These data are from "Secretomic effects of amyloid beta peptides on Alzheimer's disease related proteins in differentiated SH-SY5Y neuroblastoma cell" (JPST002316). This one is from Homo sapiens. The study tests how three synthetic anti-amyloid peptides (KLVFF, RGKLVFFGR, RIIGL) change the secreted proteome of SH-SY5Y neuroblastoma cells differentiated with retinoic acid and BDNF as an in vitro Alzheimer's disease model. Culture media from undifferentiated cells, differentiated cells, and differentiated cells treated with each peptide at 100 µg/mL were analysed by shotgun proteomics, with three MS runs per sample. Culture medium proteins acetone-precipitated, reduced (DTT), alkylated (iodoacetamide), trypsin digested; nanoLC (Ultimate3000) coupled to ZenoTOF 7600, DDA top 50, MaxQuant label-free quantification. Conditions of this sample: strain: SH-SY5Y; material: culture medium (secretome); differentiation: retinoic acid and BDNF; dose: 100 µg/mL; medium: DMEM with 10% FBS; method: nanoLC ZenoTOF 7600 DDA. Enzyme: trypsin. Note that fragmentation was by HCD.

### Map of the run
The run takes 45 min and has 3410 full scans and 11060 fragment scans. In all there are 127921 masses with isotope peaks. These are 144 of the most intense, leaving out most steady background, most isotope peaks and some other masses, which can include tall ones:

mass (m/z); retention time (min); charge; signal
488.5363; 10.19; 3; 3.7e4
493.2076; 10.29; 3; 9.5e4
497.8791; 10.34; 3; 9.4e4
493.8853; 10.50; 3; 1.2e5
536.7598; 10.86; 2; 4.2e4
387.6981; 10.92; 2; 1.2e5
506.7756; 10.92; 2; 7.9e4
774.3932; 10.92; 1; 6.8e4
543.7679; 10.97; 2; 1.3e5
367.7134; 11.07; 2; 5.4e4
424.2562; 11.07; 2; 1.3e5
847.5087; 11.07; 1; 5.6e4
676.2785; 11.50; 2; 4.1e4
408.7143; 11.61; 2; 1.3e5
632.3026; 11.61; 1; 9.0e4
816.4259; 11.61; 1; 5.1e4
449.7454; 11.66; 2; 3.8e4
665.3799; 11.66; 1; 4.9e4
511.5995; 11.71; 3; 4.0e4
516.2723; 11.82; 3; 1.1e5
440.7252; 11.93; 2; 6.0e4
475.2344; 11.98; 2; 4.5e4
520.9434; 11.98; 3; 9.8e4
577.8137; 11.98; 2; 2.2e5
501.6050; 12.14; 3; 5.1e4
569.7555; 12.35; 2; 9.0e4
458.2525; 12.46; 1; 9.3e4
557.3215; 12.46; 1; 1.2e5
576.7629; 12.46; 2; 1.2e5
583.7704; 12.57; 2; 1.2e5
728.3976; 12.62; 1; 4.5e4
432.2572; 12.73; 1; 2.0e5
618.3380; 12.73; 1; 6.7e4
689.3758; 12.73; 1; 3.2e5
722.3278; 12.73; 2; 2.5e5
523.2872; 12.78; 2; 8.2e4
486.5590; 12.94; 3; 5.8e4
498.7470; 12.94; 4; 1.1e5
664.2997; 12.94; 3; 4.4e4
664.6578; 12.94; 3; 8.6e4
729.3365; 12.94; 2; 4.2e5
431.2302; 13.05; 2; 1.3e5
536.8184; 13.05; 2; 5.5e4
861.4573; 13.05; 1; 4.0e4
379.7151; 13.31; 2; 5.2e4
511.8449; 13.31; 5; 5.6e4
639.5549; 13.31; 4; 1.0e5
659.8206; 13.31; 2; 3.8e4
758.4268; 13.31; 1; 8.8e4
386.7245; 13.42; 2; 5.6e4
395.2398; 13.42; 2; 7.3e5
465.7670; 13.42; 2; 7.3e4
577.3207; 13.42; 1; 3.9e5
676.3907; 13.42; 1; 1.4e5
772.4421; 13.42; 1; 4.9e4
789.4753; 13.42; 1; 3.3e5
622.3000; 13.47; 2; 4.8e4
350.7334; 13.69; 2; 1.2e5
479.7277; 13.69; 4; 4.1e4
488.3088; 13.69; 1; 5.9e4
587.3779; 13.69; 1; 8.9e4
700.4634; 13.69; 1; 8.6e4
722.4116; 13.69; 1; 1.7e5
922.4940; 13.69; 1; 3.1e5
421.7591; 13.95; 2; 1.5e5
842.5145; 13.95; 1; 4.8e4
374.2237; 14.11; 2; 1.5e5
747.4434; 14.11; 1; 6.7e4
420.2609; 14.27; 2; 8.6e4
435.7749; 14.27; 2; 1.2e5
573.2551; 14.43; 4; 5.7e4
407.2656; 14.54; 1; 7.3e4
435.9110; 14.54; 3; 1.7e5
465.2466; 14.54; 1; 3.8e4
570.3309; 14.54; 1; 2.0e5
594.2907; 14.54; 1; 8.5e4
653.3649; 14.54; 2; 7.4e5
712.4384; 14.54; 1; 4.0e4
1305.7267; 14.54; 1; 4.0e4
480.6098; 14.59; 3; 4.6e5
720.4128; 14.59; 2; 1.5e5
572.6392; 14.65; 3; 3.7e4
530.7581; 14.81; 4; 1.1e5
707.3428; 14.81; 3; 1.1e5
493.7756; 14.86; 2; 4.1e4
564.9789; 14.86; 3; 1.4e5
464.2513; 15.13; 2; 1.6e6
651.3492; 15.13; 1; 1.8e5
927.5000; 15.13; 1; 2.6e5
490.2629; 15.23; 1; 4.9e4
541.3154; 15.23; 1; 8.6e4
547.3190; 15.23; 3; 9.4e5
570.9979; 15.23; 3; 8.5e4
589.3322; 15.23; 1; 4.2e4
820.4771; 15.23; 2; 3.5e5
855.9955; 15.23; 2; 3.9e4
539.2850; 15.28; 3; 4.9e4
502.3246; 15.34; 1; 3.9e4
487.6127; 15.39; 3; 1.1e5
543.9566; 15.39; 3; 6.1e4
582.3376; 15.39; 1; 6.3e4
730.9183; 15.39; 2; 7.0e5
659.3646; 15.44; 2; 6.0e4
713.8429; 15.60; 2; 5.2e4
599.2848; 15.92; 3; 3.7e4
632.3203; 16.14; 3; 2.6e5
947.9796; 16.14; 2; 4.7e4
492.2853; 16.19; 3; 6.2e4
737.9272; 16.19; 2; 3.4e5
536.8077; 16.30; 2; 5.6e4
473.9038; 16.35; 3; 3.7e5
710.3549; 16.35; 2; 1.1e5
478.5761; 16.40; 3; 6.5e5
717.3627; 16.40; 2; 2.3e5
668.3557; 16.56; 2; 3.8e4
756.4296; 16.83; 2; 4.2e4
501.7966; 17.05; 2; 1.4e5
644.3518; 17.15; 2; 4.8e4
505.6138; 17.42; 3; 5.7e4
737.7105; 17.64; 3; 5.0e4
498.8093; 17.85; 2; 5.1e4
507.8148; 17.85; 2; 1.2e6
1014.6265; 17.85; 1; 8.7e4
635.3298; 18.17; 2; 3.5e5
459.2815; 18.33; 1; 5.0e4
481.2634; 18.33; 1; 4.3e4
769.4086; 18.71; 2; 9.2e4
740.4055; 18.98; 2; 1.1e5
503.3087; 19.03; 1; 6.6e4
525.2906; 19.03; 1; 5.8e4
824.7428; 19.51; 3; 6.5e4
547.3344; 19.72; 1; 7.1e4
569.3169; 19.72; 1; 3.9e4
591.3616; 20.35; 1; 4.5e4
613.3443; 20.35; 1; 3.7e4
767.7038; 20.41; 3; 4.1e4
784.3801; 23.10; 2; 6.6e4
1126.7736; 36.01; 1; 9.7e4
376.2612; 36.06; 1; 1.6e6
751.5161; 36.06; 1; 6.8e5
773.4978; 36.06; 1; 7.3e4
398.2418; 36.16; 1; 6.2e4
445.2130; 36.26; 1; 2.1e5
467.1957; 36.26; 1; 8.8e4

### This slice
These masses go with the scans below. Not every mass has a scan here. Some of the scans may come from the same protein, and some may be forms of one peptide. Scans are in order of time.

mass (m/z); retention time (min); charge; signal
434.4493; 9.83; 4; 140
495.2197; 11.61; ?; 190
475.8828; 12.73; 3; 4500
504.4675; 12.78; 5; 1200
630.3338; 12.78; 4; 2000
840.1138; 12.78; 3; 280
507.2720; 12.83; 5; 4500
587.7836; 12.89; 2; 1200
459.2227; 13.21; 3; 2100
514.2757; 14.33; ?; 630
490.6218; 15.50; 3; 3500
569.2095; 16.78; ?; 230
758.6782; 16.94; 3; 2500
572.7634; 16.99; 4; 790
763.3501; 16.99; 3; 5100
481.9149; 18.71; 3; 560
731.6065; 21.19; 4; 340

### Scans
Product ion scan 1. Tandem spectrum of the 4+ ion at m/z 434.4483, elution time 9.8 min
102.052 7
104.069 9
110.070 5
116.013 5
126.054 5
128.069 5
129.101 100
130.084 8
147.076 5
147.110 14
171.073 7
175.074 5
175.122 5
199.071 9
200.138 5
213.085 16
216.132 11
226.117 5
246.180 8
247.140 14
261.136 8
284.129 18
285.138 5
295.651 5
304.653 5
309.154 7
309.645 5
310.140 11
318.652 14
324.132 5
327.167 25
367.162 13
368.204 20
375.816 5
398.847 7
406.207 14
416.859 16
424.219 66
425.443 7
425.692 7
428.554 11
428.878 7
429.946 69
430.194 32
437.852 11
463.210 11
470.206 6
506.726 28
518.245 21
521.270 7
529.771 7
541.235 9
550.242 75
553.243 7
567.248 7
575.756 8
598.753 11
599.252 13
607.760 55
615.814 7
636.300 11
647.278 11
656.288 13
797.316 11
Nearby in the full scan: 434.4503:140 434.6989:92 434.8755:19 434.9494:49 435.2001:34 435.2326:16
What each peak is: 129.101 is y1-H2O+, 130.084 is y1-NH3+, 171.073 is a2+, 199.071 is b2+, 213.085 is internal-PD, 216.132 is internal-SK, 246.180 is y2+, 261.136 is b5++, 309.154 is b3-H2O+, 309.645 is b6-H2O++, 310.140 is b3-NH3+, 318.652 is b6++, 327.167 is b3+, 367.162 is y9+++, 406.207 is b4-H2O+, 424.219 is b4+, 429.946 is prec-H2O++++, 430.194 is prec-NH3++++, 437.852 is y11+++, 463.210 is y7++, 470.206 is y12+++, 506.726 is y8++, 518.245 is b10-H2O++, 521.270 is b5+, 541.235 is y9-H2O++, 550.242 is y9++, 553.243 is y4+, 575.756 is y10-CH4SO++, 598.753 is y10-H2O++, 599.252 is y10-H2O++ isotope, 607.760 is y10++, 636.300 is b6+, 647.278 is y11-H2O++, 656.288 is y11++, 797.316 is y6+
Candidate sequences:
1) E[-18.0106]SKPPDSSKDEC[+57.0215]M[+15.9949]VK (confidence 45%)
2) ES[-18.0106]KPPDSSKDEC[+57.0215]M[+15.9949]VK (confidence 30%)
3) ESKPPD[-18.0106]SSKDEC[+57.0215]M[+15.9949]VK (confidence 10%)
4) another sequence or form (confidence 15%)
The peaks do not settle the modification site.

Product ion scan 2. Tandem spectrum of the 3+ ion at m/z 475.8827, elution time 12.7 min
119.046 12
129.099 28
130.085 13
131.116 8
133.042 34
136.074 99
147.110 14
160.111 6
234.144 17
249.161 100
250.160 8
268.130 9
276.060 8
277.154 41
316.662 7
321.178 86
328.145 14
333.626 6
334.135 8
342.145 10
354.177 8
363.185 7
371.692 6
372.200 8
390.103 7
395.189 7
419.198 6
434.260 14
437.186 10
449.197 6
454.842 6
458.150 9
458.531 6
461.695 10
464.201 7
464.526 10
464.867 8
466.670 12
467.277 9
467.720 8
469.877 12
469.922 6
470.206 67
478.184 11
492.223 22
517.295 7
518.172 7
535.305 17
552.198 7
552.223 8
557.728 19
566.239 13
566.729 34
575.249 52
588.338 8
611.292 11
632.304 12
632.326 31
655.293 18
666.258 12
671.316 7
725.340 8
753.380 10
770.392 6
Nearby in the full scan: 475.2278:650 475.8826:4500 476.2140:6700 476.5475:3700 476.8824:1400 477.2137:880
What each peak is: 130.085 is y1-NH3+, 133.042 is imm C(cam), 136.074 is imm Y, 147.110 is y1+, 234.144 is y2+, 249.161 is a2+, 277.154 is b2+, 316.662 is y6++, 321.178 is y3+, 371.692 is y7-H2O++, 434.260 is y4+, 437.186 is b3+, 469.877 is prec-H2O+++, 470.206 is prec-NH3+++, 517.295 is y5-H2O+, 535.305 is y5+, 552.223 is b4+, 566.239 is y10-H2O++, 566.729 is y10-NH3++, 575.249 is y10++, 632.326 is y6+, 666.258 is b5+
Candidate sequences:
1) YIC[+57.0215]DNQD[-18.0106]TISSK (confidence 60%)
2) YIC[+57.0215]DNQDT[-18.0106]ISSK (confidence 30%)
3) another sequence or form (confidence 10%)
The peaks do not settle the modification site.

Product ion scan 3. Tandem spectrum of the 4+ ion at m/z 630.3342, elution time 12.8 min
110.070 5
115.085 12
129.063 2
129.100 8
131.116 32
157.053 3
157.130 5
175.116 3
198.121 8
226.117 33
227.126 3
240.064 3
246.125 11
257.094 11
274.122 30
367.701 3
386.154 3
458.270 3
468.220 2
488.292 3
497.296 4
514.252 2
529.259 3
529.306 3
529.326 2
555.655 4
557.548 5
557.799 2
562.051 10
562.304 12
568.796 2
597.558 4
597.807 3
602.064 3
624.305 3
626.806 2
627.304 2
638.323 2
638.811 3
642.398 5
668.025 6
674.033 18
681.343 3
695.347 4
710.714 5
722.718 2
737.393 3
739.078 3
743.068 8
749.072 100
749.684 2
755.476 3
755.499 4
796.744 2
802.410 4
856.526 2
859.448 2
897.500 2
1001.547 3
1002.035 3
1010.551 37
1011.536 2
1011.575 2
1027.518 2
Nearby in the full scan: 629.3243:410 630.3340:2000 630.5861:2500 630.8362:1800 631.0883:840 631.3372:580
What each peak is: 110.070 is imm H, 175.116 is y1+, 226.117 is internal-PQ, 246.125 is a2+, 274.122 is b2+, 458.270 is y4+, 488.292 is y9-H2O++, 497.296 is y9++, 529.306 is y5+, 555.655 is y14+++, 562.051 is y19++++, 562.304 is y19++++ isotope, 602.064 is y20++++, 642.398 is y6+, 674.033 is y17+++, 749.072 is y19+++, 755.476 is y7+, 802.410 is y20+++, 856.526 is y8+, 897.500 is y15++, 1001.547 is y17-H2O++, 1002.035 is y17-NH3++, 1010.551 is y17++
Candidate sequences:
1) IC[+57.0215]PQPEEHRIQHHTLLASPVR (confidence 99%)

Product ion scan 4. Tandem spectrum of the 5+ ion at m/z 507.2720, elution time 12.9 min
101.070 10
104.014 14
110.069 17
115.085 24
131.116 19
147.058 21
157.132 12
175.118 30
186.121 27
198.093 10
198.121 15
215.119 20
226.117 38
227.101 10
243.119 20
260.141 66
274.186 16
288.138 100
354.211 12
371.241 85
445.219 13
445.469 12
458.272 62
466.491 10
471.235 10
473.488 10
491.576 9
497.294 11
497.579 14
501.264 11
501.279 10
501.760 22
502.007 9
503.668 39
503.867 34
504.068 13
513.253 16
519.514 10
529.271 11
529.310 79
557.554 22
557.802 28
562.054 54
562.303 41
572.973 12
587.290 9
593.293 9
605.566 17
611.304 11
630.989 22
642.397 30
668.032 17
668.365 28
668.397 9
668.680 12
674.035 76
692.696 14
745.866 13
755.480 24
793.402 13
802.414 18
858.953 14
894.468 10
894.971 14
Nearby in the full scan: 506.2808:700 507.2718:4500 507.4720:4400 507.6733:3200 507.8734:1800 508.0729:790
Compared with scan 3, the neutral mass is about 14.02 Da heavier. Shared peaks include that scan's y1+, y4+, y5+, y6+, y7+, y9++ and y17+++. Shifted by that mass: scan 3's b2+ to 288.138.
What each peak is: 101.070 is imm Q, 110.069 is imm H, 175.118 is y1+, 186.121 is y3++, 226.117 is internal-PQ, 227.101 is internal-PE, 260.141 is a2+, 274.186 is y2+, 288.138 is b2+, 354.211 is y3-NH3+, 371.241 is y3+, 458.272 is y4+, 497.294 is y9++, 503.668 is prec-H2O^5, 503.867 is prec-NH3^5, 504.068 is prec-NH3^5 isotope, 513.253 is b4+, 529.310 is y5+, 593.293 is b14+++, 630.989 is b15+++, 642.397 is y6+, 668.680 is b16+++, 674.035 is y17+++, 755.480 is y7+
Candidate sequences:
1) IC[+71.0371]PQPEEHRIQHHTLLASPVR (confidence 75%)
2) another sequence or form (confidence 25%)

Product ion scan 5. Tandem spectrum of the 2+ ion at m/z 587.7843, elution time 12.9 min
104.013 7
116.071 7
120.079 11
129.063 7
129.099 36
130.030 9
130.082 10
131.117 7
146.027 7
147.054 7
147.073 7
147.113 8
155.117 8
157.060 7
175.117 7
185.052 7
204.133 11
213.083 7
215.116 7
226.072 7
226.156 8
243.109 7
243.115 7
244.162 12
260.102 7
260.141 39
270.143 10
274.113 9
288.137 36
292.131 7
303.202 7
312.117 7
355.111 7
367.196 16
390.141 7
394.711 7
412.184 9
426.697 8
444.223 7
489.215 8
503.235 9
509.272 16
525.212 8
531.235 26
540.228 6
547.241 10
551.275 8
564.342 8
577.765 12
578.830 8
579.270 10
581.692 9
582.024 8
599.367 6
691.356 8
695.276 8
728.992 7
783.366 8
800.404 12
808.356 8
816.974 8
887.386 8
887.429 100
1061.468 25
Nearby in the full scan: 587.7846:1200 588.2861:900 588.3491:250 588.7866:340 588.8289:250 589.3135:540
What each peak is: 147.113 is y1+, 204.133 is y2+, 260.141 is a2+, 288.137 is b2+, 292.131 is internal-QY, 367.196 is y3+, 390.141 is internal-C[+71.0371]SQ, 444.223 is y8++, 503.235 is b4+, 509.272 is y5+, 531.235 is y9++, 579.270 is prec-NH3++, 783.366 is y7-NH3+, 800.404 is y7+, 808.356 is b7+, 887.429 is y8+, 1061.468 is y9+
Candidate sequences:
1) IC[+71.0371]SQYAAYGK (confidence 90%)

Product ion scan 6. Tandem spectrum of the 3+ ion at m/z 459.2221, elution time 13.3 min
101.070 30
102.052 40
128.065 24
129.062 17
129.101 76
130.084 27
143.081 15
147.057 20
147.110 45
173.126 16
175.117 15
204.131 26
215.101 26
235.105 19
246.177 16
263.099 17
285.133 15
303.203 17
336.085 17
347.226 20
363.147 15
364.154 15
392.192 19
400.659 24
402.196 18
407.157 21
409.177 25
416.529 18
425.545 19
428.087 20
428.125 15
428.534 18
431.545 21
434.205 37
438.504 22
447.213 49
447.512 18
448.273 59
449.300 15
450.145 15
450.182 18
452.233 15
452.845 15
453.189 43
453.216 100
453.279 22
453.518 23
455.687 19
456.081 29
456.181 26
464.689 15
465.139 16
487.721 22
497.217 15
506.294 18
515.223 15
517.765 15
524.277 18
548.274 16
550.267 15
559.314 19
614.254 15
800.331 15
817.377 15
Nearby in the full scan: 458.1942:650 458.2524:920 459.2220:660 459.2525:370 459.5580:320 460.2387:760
What each peak is: 101.070 is imm Q, 129.101 is y1-H2O+, 130.084 is y1-NH3+, 147.110 is y1+, 235.105 is a2+, 246.177 is y2+, 263.099 is b2+, 347.226 is y3+, 400.659 is b6++, 448.273 is y4+, 453.216 is prec-H2O+++, 455.687 is b7-H2O++, 456.181 is b7-NH3++, 464.689 is b7++, 515.223 is b8++, 548.274 is y9-H2O++, 559.314 is y5-NH3+, 614.254 is b5+, 800.331 is b6+
Candidate sequences:
1) DFHVDE[+57.0215]QTTVK (confidence 50%)
2) DFH[+57.0215]VDEQTTVK (confidence 10%)
3) DFHVD[+57.0215]EQTTVK (confidence 5%)
4) another sequence or form (confidence 35%)
The peaks do not settle the modification site.

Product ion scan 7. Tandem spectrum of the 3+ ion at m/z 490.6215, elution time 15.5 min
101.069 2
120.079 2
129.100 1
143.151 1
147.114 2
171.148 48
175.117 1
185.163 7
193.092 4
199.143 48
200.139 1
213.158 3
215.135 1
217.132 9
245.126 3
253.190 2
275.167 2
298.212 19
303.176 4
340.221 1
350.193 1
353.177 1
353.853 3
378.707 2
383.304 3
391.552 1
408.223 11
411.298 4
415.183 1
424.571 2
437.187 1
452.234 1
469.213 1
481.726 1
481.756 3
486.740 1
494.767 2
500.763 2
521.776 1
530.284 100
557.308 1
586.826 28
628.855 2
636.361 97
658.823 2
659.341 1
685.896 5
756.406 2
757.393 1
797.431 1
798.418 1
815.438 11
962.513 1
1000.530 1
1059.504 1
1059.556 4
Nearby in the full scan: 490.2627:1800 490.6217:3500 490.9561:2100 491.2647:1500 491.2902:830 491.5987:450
What each peak is: -
Candidate sequences: not identified

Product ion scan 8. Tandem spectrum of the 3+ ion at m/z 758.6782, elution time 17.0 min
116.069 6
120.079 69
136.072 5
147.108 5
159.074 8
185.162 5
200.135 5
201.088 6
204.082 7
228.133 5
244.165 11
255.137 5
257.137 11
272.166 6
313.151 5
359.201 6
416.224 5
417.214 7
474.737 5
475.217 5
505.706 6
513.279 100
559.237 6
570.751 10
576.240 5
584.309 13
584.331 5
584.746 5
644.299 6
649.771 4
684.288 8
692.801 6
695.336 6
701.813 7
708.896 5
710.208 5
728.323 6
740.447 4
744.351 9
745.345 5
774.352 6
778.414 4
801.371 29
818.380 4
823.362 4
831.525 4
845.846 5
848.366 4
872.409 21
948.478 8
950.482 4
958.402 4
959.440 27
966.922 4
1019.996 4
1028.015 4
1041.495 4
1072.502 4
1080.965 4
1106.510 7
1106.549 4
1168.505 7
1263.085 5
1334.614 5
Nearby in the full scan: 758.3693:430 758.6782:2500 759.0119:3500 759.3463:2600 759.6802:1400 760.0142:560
What each peak is: 120.079 is imm F, 228.133 is b2+, 313.151 is internal-APGS, 359.201 is y3+, 416.224 is y4+, 513.279 is y5+, 576.240 is b9-NH3++, 584.309 is y6+, 649.771 is b10-NH3++, 692.801 is b11-H2O++, 701.813 is b11++, 728.323 is b12-H2O++, 744.351 is y7+, 801.371 is y8+, 845.846 is b14++, 872.409 is y9+, 958.402 is b17++, 959.440 is y10+, 966.922 is y17++, 1080.965 is y19++, 1106.510 is y11+, 1168.505 is b9+
Candidate sequences:
1) INNC[+57.0215]KFDEFFSAGC[+57.0215]APGSPR (confidence 99%)

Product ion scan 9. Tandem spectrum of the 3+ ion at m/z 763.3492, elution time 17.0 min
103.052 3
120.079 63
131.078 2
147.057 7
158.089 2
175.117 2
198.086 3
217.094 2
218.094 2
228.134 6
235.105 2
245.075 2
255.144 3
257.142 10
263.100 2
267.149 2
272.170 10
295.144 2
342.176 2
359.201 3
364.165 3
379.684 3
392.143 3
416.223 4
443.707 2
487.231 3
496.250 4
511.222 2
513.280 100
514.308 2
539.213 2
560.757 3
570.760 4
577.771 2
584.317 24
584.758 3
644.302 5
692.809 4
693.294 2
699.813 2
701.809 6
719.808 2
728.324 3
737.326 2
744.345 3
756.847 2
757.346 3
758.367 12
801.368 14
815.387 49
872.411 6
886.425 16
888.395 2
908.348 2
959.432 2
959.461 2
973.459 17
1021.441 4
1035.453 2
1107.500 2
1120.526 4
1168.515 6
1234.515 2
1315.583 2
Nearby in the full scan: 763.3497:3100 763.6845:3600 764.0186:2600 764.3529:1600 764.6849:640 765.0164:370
Relative to scan 8, this peptide measures about 14.01 Da heavier. Shared peaks include that scan's b2+, b9+, b11++, y3+, y4+, y5+ and y6+. Shifted by that mass: that scan's y7+ to 758.367, y8+ to 815.387, y9+ to 886.425, y10+ to 973.459, y11+ to 1120.526.
What each peak is: 120.079 is imm F, 175.117 is y1+, 228.134 is b2+, 245.075 is internal-DE, 255.144 is y2-NH3+, 257.142 is y5++, 267.149 is internal-FF-CO, 272.170 is y2+, 295.144 is internal-FF, 342.176 is b3+, 359.201 is y3+, 379.684 is y7++, 392.143 is internal-FDE, 416.223 is y4+, 443.707 is y9++, 487.231 is y10++, 496.250 is y5-NH3+, 511.222 is b8++, 513.280 is y5+, 539.213 is internal-FDEF, 560.757 is y11++, 584.317 is y6+, 584.758 is b9++, 692.809 is b11-H2O++, 693.294 is b11-NH3++, 701.809 is b11++, 728.324 is b12-H2O++, 737.326 is b12++, 756.847 is b13-H2O++, 757.346 is prec-H2O+++, 758.367 is y7+, 815.387 is y8+, 886.425 is y9+, 888.395 is b15++, 973.459 is y10+, 1021.441 is b8+, 1120.526 is y11+, 1168.515 is b9+, 1315.583 is b10+
Candidate sequences:
1) INNC[+57.0215]KFDEFFSAGC[+71.0371]APGSPR (confidence 90%)

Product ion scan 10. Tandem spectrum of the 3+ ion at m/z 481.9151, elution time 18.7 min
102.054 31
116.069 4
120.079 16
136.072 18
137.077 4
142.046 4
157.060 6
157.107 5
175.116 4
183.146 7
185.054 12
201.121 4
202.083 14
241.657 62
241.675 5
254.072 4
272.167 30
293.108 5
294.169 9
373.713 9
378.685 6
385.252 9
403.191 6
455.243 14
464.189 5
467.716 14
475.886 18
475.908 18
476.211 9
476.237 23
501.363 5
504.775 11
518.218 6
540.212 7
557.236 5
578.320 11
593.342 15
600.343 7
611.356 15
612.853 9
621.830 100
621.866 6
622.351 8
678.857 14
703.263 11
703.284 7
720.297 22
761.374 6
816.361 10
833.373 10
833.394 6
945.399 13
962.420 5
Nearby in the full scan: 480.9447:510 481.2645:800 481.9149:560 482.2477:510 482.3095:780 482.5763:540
What each peak is: -
Candidate sequences: no reliable match

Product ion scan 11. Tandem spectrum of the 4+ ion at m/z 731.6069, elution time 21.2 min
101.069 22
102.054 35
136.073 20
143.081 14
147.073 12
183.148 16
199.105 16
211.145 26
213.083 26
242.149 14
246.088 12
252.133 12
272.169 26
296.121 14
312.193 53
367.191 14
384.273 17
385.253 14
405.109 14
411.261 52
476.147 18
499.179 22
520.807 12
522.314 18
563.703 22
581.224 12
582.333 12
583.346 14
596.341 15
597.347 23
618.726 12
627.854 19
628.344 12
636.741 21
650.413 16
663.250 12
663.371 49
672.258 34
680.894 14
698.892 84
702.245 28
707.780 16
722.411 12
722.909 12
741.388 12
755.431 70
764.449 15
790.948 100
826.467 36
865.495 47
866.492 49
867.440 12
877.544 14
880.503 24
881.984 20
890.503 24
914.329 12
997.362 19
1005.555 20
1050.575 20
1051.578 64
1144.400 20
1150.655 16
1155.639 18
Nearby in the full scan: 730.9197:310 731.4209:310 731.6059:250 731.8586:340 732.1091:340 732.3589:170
What each peak is: -
Candidate sequences: none found

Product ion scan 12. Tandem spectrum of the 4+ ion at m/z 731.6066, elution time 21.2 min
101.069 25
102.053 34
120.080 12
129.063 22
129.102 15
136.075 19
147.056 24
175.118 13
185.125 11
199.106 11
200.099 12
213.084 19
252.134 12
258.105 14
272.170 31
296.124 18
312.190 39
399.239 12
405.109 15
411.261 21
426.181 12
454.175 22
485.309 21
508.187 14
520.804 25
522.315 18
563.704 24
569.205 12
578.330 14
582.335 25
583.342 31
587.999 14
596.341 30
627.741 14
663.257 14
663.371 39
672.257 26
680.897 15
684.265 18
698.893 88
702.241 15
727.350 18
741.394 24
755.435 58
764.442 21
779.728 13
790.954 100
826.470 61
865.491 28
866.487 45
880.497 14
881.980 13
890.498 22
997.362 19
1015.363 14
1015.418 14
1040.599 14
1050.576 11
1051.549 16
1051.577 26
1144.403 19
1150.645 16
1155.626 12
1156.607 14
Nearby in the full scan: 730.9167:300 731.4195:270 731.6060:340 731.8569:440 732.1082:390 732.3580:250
What each peak is: -
Candidate sequences: none found

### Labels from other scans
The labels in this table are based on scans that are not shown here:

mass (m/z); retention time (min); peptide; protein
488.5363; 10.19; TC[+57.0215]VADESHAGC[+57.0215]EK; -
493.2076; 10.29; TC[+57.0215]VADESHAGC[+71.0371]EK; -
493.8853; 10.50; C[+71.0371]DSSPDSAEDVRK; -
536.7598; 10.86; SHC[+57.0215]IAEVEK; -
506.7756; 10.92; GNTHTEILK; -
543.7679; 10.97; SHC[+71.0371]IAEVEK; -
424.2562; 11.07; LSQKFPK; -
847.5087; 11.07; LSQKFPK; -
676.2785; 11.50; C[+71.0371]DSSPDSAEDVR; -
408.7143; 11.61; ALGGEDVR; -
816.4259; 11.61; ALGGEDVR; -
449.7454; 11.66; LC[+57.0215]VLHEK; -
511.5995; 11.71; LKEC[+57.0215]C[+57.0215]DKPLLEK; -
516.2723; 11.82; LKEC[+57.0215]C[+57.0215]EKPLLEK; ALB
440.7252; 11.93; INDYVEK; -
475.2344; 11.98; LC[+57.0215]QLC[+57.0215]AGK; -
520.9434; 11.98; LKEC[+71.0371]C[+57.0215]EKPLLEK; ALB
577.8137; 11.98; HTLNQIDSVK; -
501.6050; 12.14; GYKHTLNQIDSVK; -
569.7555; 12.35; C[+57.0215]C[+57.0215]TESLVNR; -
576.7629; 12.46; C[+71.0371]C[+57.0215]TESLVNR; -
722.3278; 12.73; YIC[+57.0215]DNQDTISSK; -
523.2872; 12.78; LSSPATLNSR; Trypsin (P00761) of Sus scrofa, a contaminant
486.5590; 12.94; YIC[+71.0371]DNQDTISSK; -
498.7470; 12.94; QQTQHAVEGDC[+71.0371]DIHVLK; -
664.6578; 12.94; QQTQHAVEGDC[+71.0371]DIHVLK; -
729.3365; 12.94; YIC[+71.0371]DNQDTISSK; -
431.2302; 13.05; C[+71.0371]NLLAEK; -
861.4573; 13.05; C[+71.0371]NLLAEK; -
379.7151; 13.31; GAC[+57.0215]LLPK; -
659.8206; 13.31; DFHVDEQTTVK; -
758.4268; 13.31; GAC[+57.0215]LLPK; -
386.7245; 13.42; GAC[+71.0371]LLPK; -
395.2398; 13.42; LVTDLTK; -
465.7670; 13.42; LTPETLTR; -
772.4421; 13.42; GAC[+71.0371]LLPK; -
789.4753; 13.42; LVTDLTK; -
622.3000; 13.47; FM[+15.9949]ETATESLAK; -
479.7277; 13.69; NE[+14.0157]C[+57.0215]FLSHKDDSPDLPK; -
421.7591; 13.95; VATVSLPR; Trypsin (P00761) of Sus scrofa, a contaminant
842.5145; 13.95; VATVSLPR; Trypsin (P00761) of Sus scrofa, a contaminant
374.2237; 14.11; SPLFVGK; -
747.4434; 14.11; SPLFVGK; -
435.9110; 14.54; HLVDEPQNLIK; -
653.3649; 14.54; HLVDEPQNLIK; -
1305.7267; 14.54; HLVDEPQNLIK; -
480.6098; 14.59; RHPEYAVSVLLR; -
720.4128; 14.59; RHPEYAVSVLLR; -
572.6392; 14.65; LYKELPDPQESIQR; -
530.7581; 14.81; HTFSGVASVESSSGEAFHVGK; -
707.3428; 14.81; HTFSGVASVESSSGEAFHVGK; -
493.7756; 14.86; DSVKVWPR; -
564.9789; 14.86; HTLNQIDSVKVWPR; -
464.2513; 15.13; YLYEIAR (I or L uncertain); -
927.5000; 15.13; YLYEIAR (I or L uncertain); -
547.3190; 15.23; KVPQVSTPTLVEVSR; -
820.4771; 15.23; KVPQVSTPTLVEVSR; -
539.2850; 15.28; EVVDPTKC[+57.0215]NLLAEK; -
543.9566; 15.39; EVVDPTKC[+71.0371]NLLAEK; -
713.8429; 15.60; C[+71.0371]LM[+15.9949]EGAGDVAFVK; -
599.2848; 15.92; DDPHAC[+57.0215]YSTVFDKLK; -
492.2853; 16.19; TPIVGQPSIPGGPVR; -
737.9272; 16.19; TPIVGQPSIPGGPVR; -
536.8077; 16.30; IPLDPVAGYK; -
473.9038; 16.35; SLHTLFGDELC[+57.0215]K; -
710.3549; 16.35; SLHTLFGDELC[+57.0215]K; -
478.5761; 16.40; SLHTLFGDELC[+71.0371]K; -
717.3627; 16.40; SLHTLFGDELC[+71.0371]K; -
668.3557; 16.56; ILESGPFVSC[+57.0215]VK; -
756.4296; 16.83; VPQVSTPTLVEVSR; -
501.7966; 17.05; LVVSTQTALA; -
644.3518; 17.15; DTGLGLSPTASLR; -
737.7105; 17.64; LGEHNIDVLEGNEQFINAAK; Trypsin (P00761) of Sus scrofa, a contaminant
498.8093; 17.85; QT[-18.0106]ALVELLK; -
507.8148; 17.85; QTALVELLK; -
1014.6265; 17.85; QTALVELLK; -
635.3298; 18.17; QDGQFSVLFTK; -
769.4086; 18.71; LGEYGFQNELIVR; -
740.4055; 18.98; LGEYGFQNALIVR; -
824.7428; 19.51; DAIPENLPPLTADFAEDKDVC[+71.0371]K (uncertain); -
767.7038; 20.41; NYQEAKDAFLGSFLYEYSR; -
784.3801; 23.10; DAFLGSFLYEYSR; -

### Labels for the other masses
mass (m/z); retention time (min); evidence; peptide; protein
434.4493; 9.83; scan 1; E[-18.0106]SKPPDSSKDEC[+57.0215]M[+15.9949]VK (site uncertain); -
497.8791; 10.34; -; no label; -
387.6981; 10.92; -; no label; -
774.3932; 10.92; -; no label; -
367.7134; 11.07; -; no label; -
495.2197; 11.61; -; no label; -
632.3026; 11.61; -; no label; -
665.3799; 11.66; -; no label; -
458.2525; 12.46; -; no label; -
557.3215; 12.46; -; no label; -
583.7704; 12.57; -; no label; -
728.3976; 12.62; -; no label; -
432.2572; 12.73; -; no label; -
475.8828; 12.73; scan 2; YIC[+57.0215]DNQD[-18.0106]TISSK (site uncertain); -
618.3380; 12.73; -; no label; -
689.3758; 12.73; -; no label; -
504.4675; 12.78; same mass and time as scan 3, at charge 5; IC[+57.0215]PQPEEHRIQHHTLLASPVR; -
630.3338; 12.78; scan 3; IC[+57.0215]PQPEEHRIQHHTLLASPVR; -
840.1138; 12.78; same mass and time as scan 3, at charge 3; IC[+57.0215]PQPEEHRIQHHTLLASPVR; -
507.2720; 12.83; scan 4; IC[+71.0371]PQPEEHRIQHHTLLASPVR (uncertain); -
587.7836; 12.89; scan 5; IC[+71.0371]SQYAAYGK; -
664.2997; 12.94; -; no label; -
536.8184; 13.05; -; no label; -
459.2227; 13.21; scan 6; DFHVDE[+57.0215]QTTVK (uncertain); -
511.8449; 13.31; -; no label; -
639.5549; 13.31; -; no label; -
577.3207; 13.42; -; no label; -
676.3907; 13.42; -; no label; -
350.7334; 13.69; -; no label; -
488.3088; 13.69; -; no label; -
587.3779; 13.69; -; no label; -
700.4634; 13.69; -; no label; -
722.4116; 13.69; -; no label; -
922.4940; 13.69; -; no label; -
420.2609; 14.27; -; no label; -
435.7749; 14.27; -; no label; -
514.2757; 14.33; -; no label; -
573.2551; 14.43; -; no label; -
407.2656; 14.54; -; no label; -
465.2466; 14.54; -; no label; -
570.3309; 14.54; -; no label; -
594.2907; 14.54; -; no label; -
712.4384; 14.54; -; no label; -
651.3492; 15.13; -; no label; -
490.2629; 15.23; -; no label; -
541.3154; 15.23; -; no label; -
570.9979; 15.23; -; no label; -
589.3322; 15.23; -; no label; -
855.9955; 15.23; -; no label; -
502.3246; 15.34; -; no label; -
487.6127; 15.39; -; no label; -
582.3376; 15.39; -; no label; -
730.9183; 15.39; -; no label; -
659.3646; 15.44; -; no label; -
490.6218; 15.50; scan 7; no label; -
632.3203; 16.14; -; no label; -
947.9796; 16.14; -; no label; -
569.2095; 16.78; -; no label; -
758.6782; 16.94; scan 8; INNC[+57.0215]KFDEFFSAGC[+57.0215]APGSPR; -
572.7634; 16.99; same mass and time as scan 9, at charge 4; INNC[+57.0215]KFDEFFSAGC[+71.0371]APGSPR; -
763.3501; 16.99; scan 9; INNC[+57.0215]KFDEFFSAGC[+71.0371]APGSPR; -
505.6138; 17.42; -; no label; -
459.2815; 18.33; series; probably an ethoxylated polymer, one of a series 44.026 Da apart in neutral mass; -
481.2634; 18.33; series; probably an ethoxylated polymer, one of a series 44.026 Da apart in neutral mass; -
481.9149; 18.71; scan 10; no label; -
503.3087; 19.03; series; probably an ethoxylated polymer, one of a series 44.026 Da apart in neutral mass; -
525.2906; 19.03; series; probably an ethoxylated polymer, one of a series 44.026 Da apart in neutral mass; -
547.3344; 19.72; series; probably an ethoxylated polymer, one of a series 44.026 Da apart in neutral mass; -
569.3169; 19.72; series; probably an ethoxylated polymer, one of a series 44.026 Da apart in neutral mass; -
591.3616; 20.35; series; probably an ethoxylated polymer, one of a series 44.026 Da apart in neutral mass; -
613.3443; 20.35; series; probably an ethoxylated polymer, one of a series 44.026 Da apart in neutral mass; -
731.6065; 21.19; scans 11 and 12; no label; -
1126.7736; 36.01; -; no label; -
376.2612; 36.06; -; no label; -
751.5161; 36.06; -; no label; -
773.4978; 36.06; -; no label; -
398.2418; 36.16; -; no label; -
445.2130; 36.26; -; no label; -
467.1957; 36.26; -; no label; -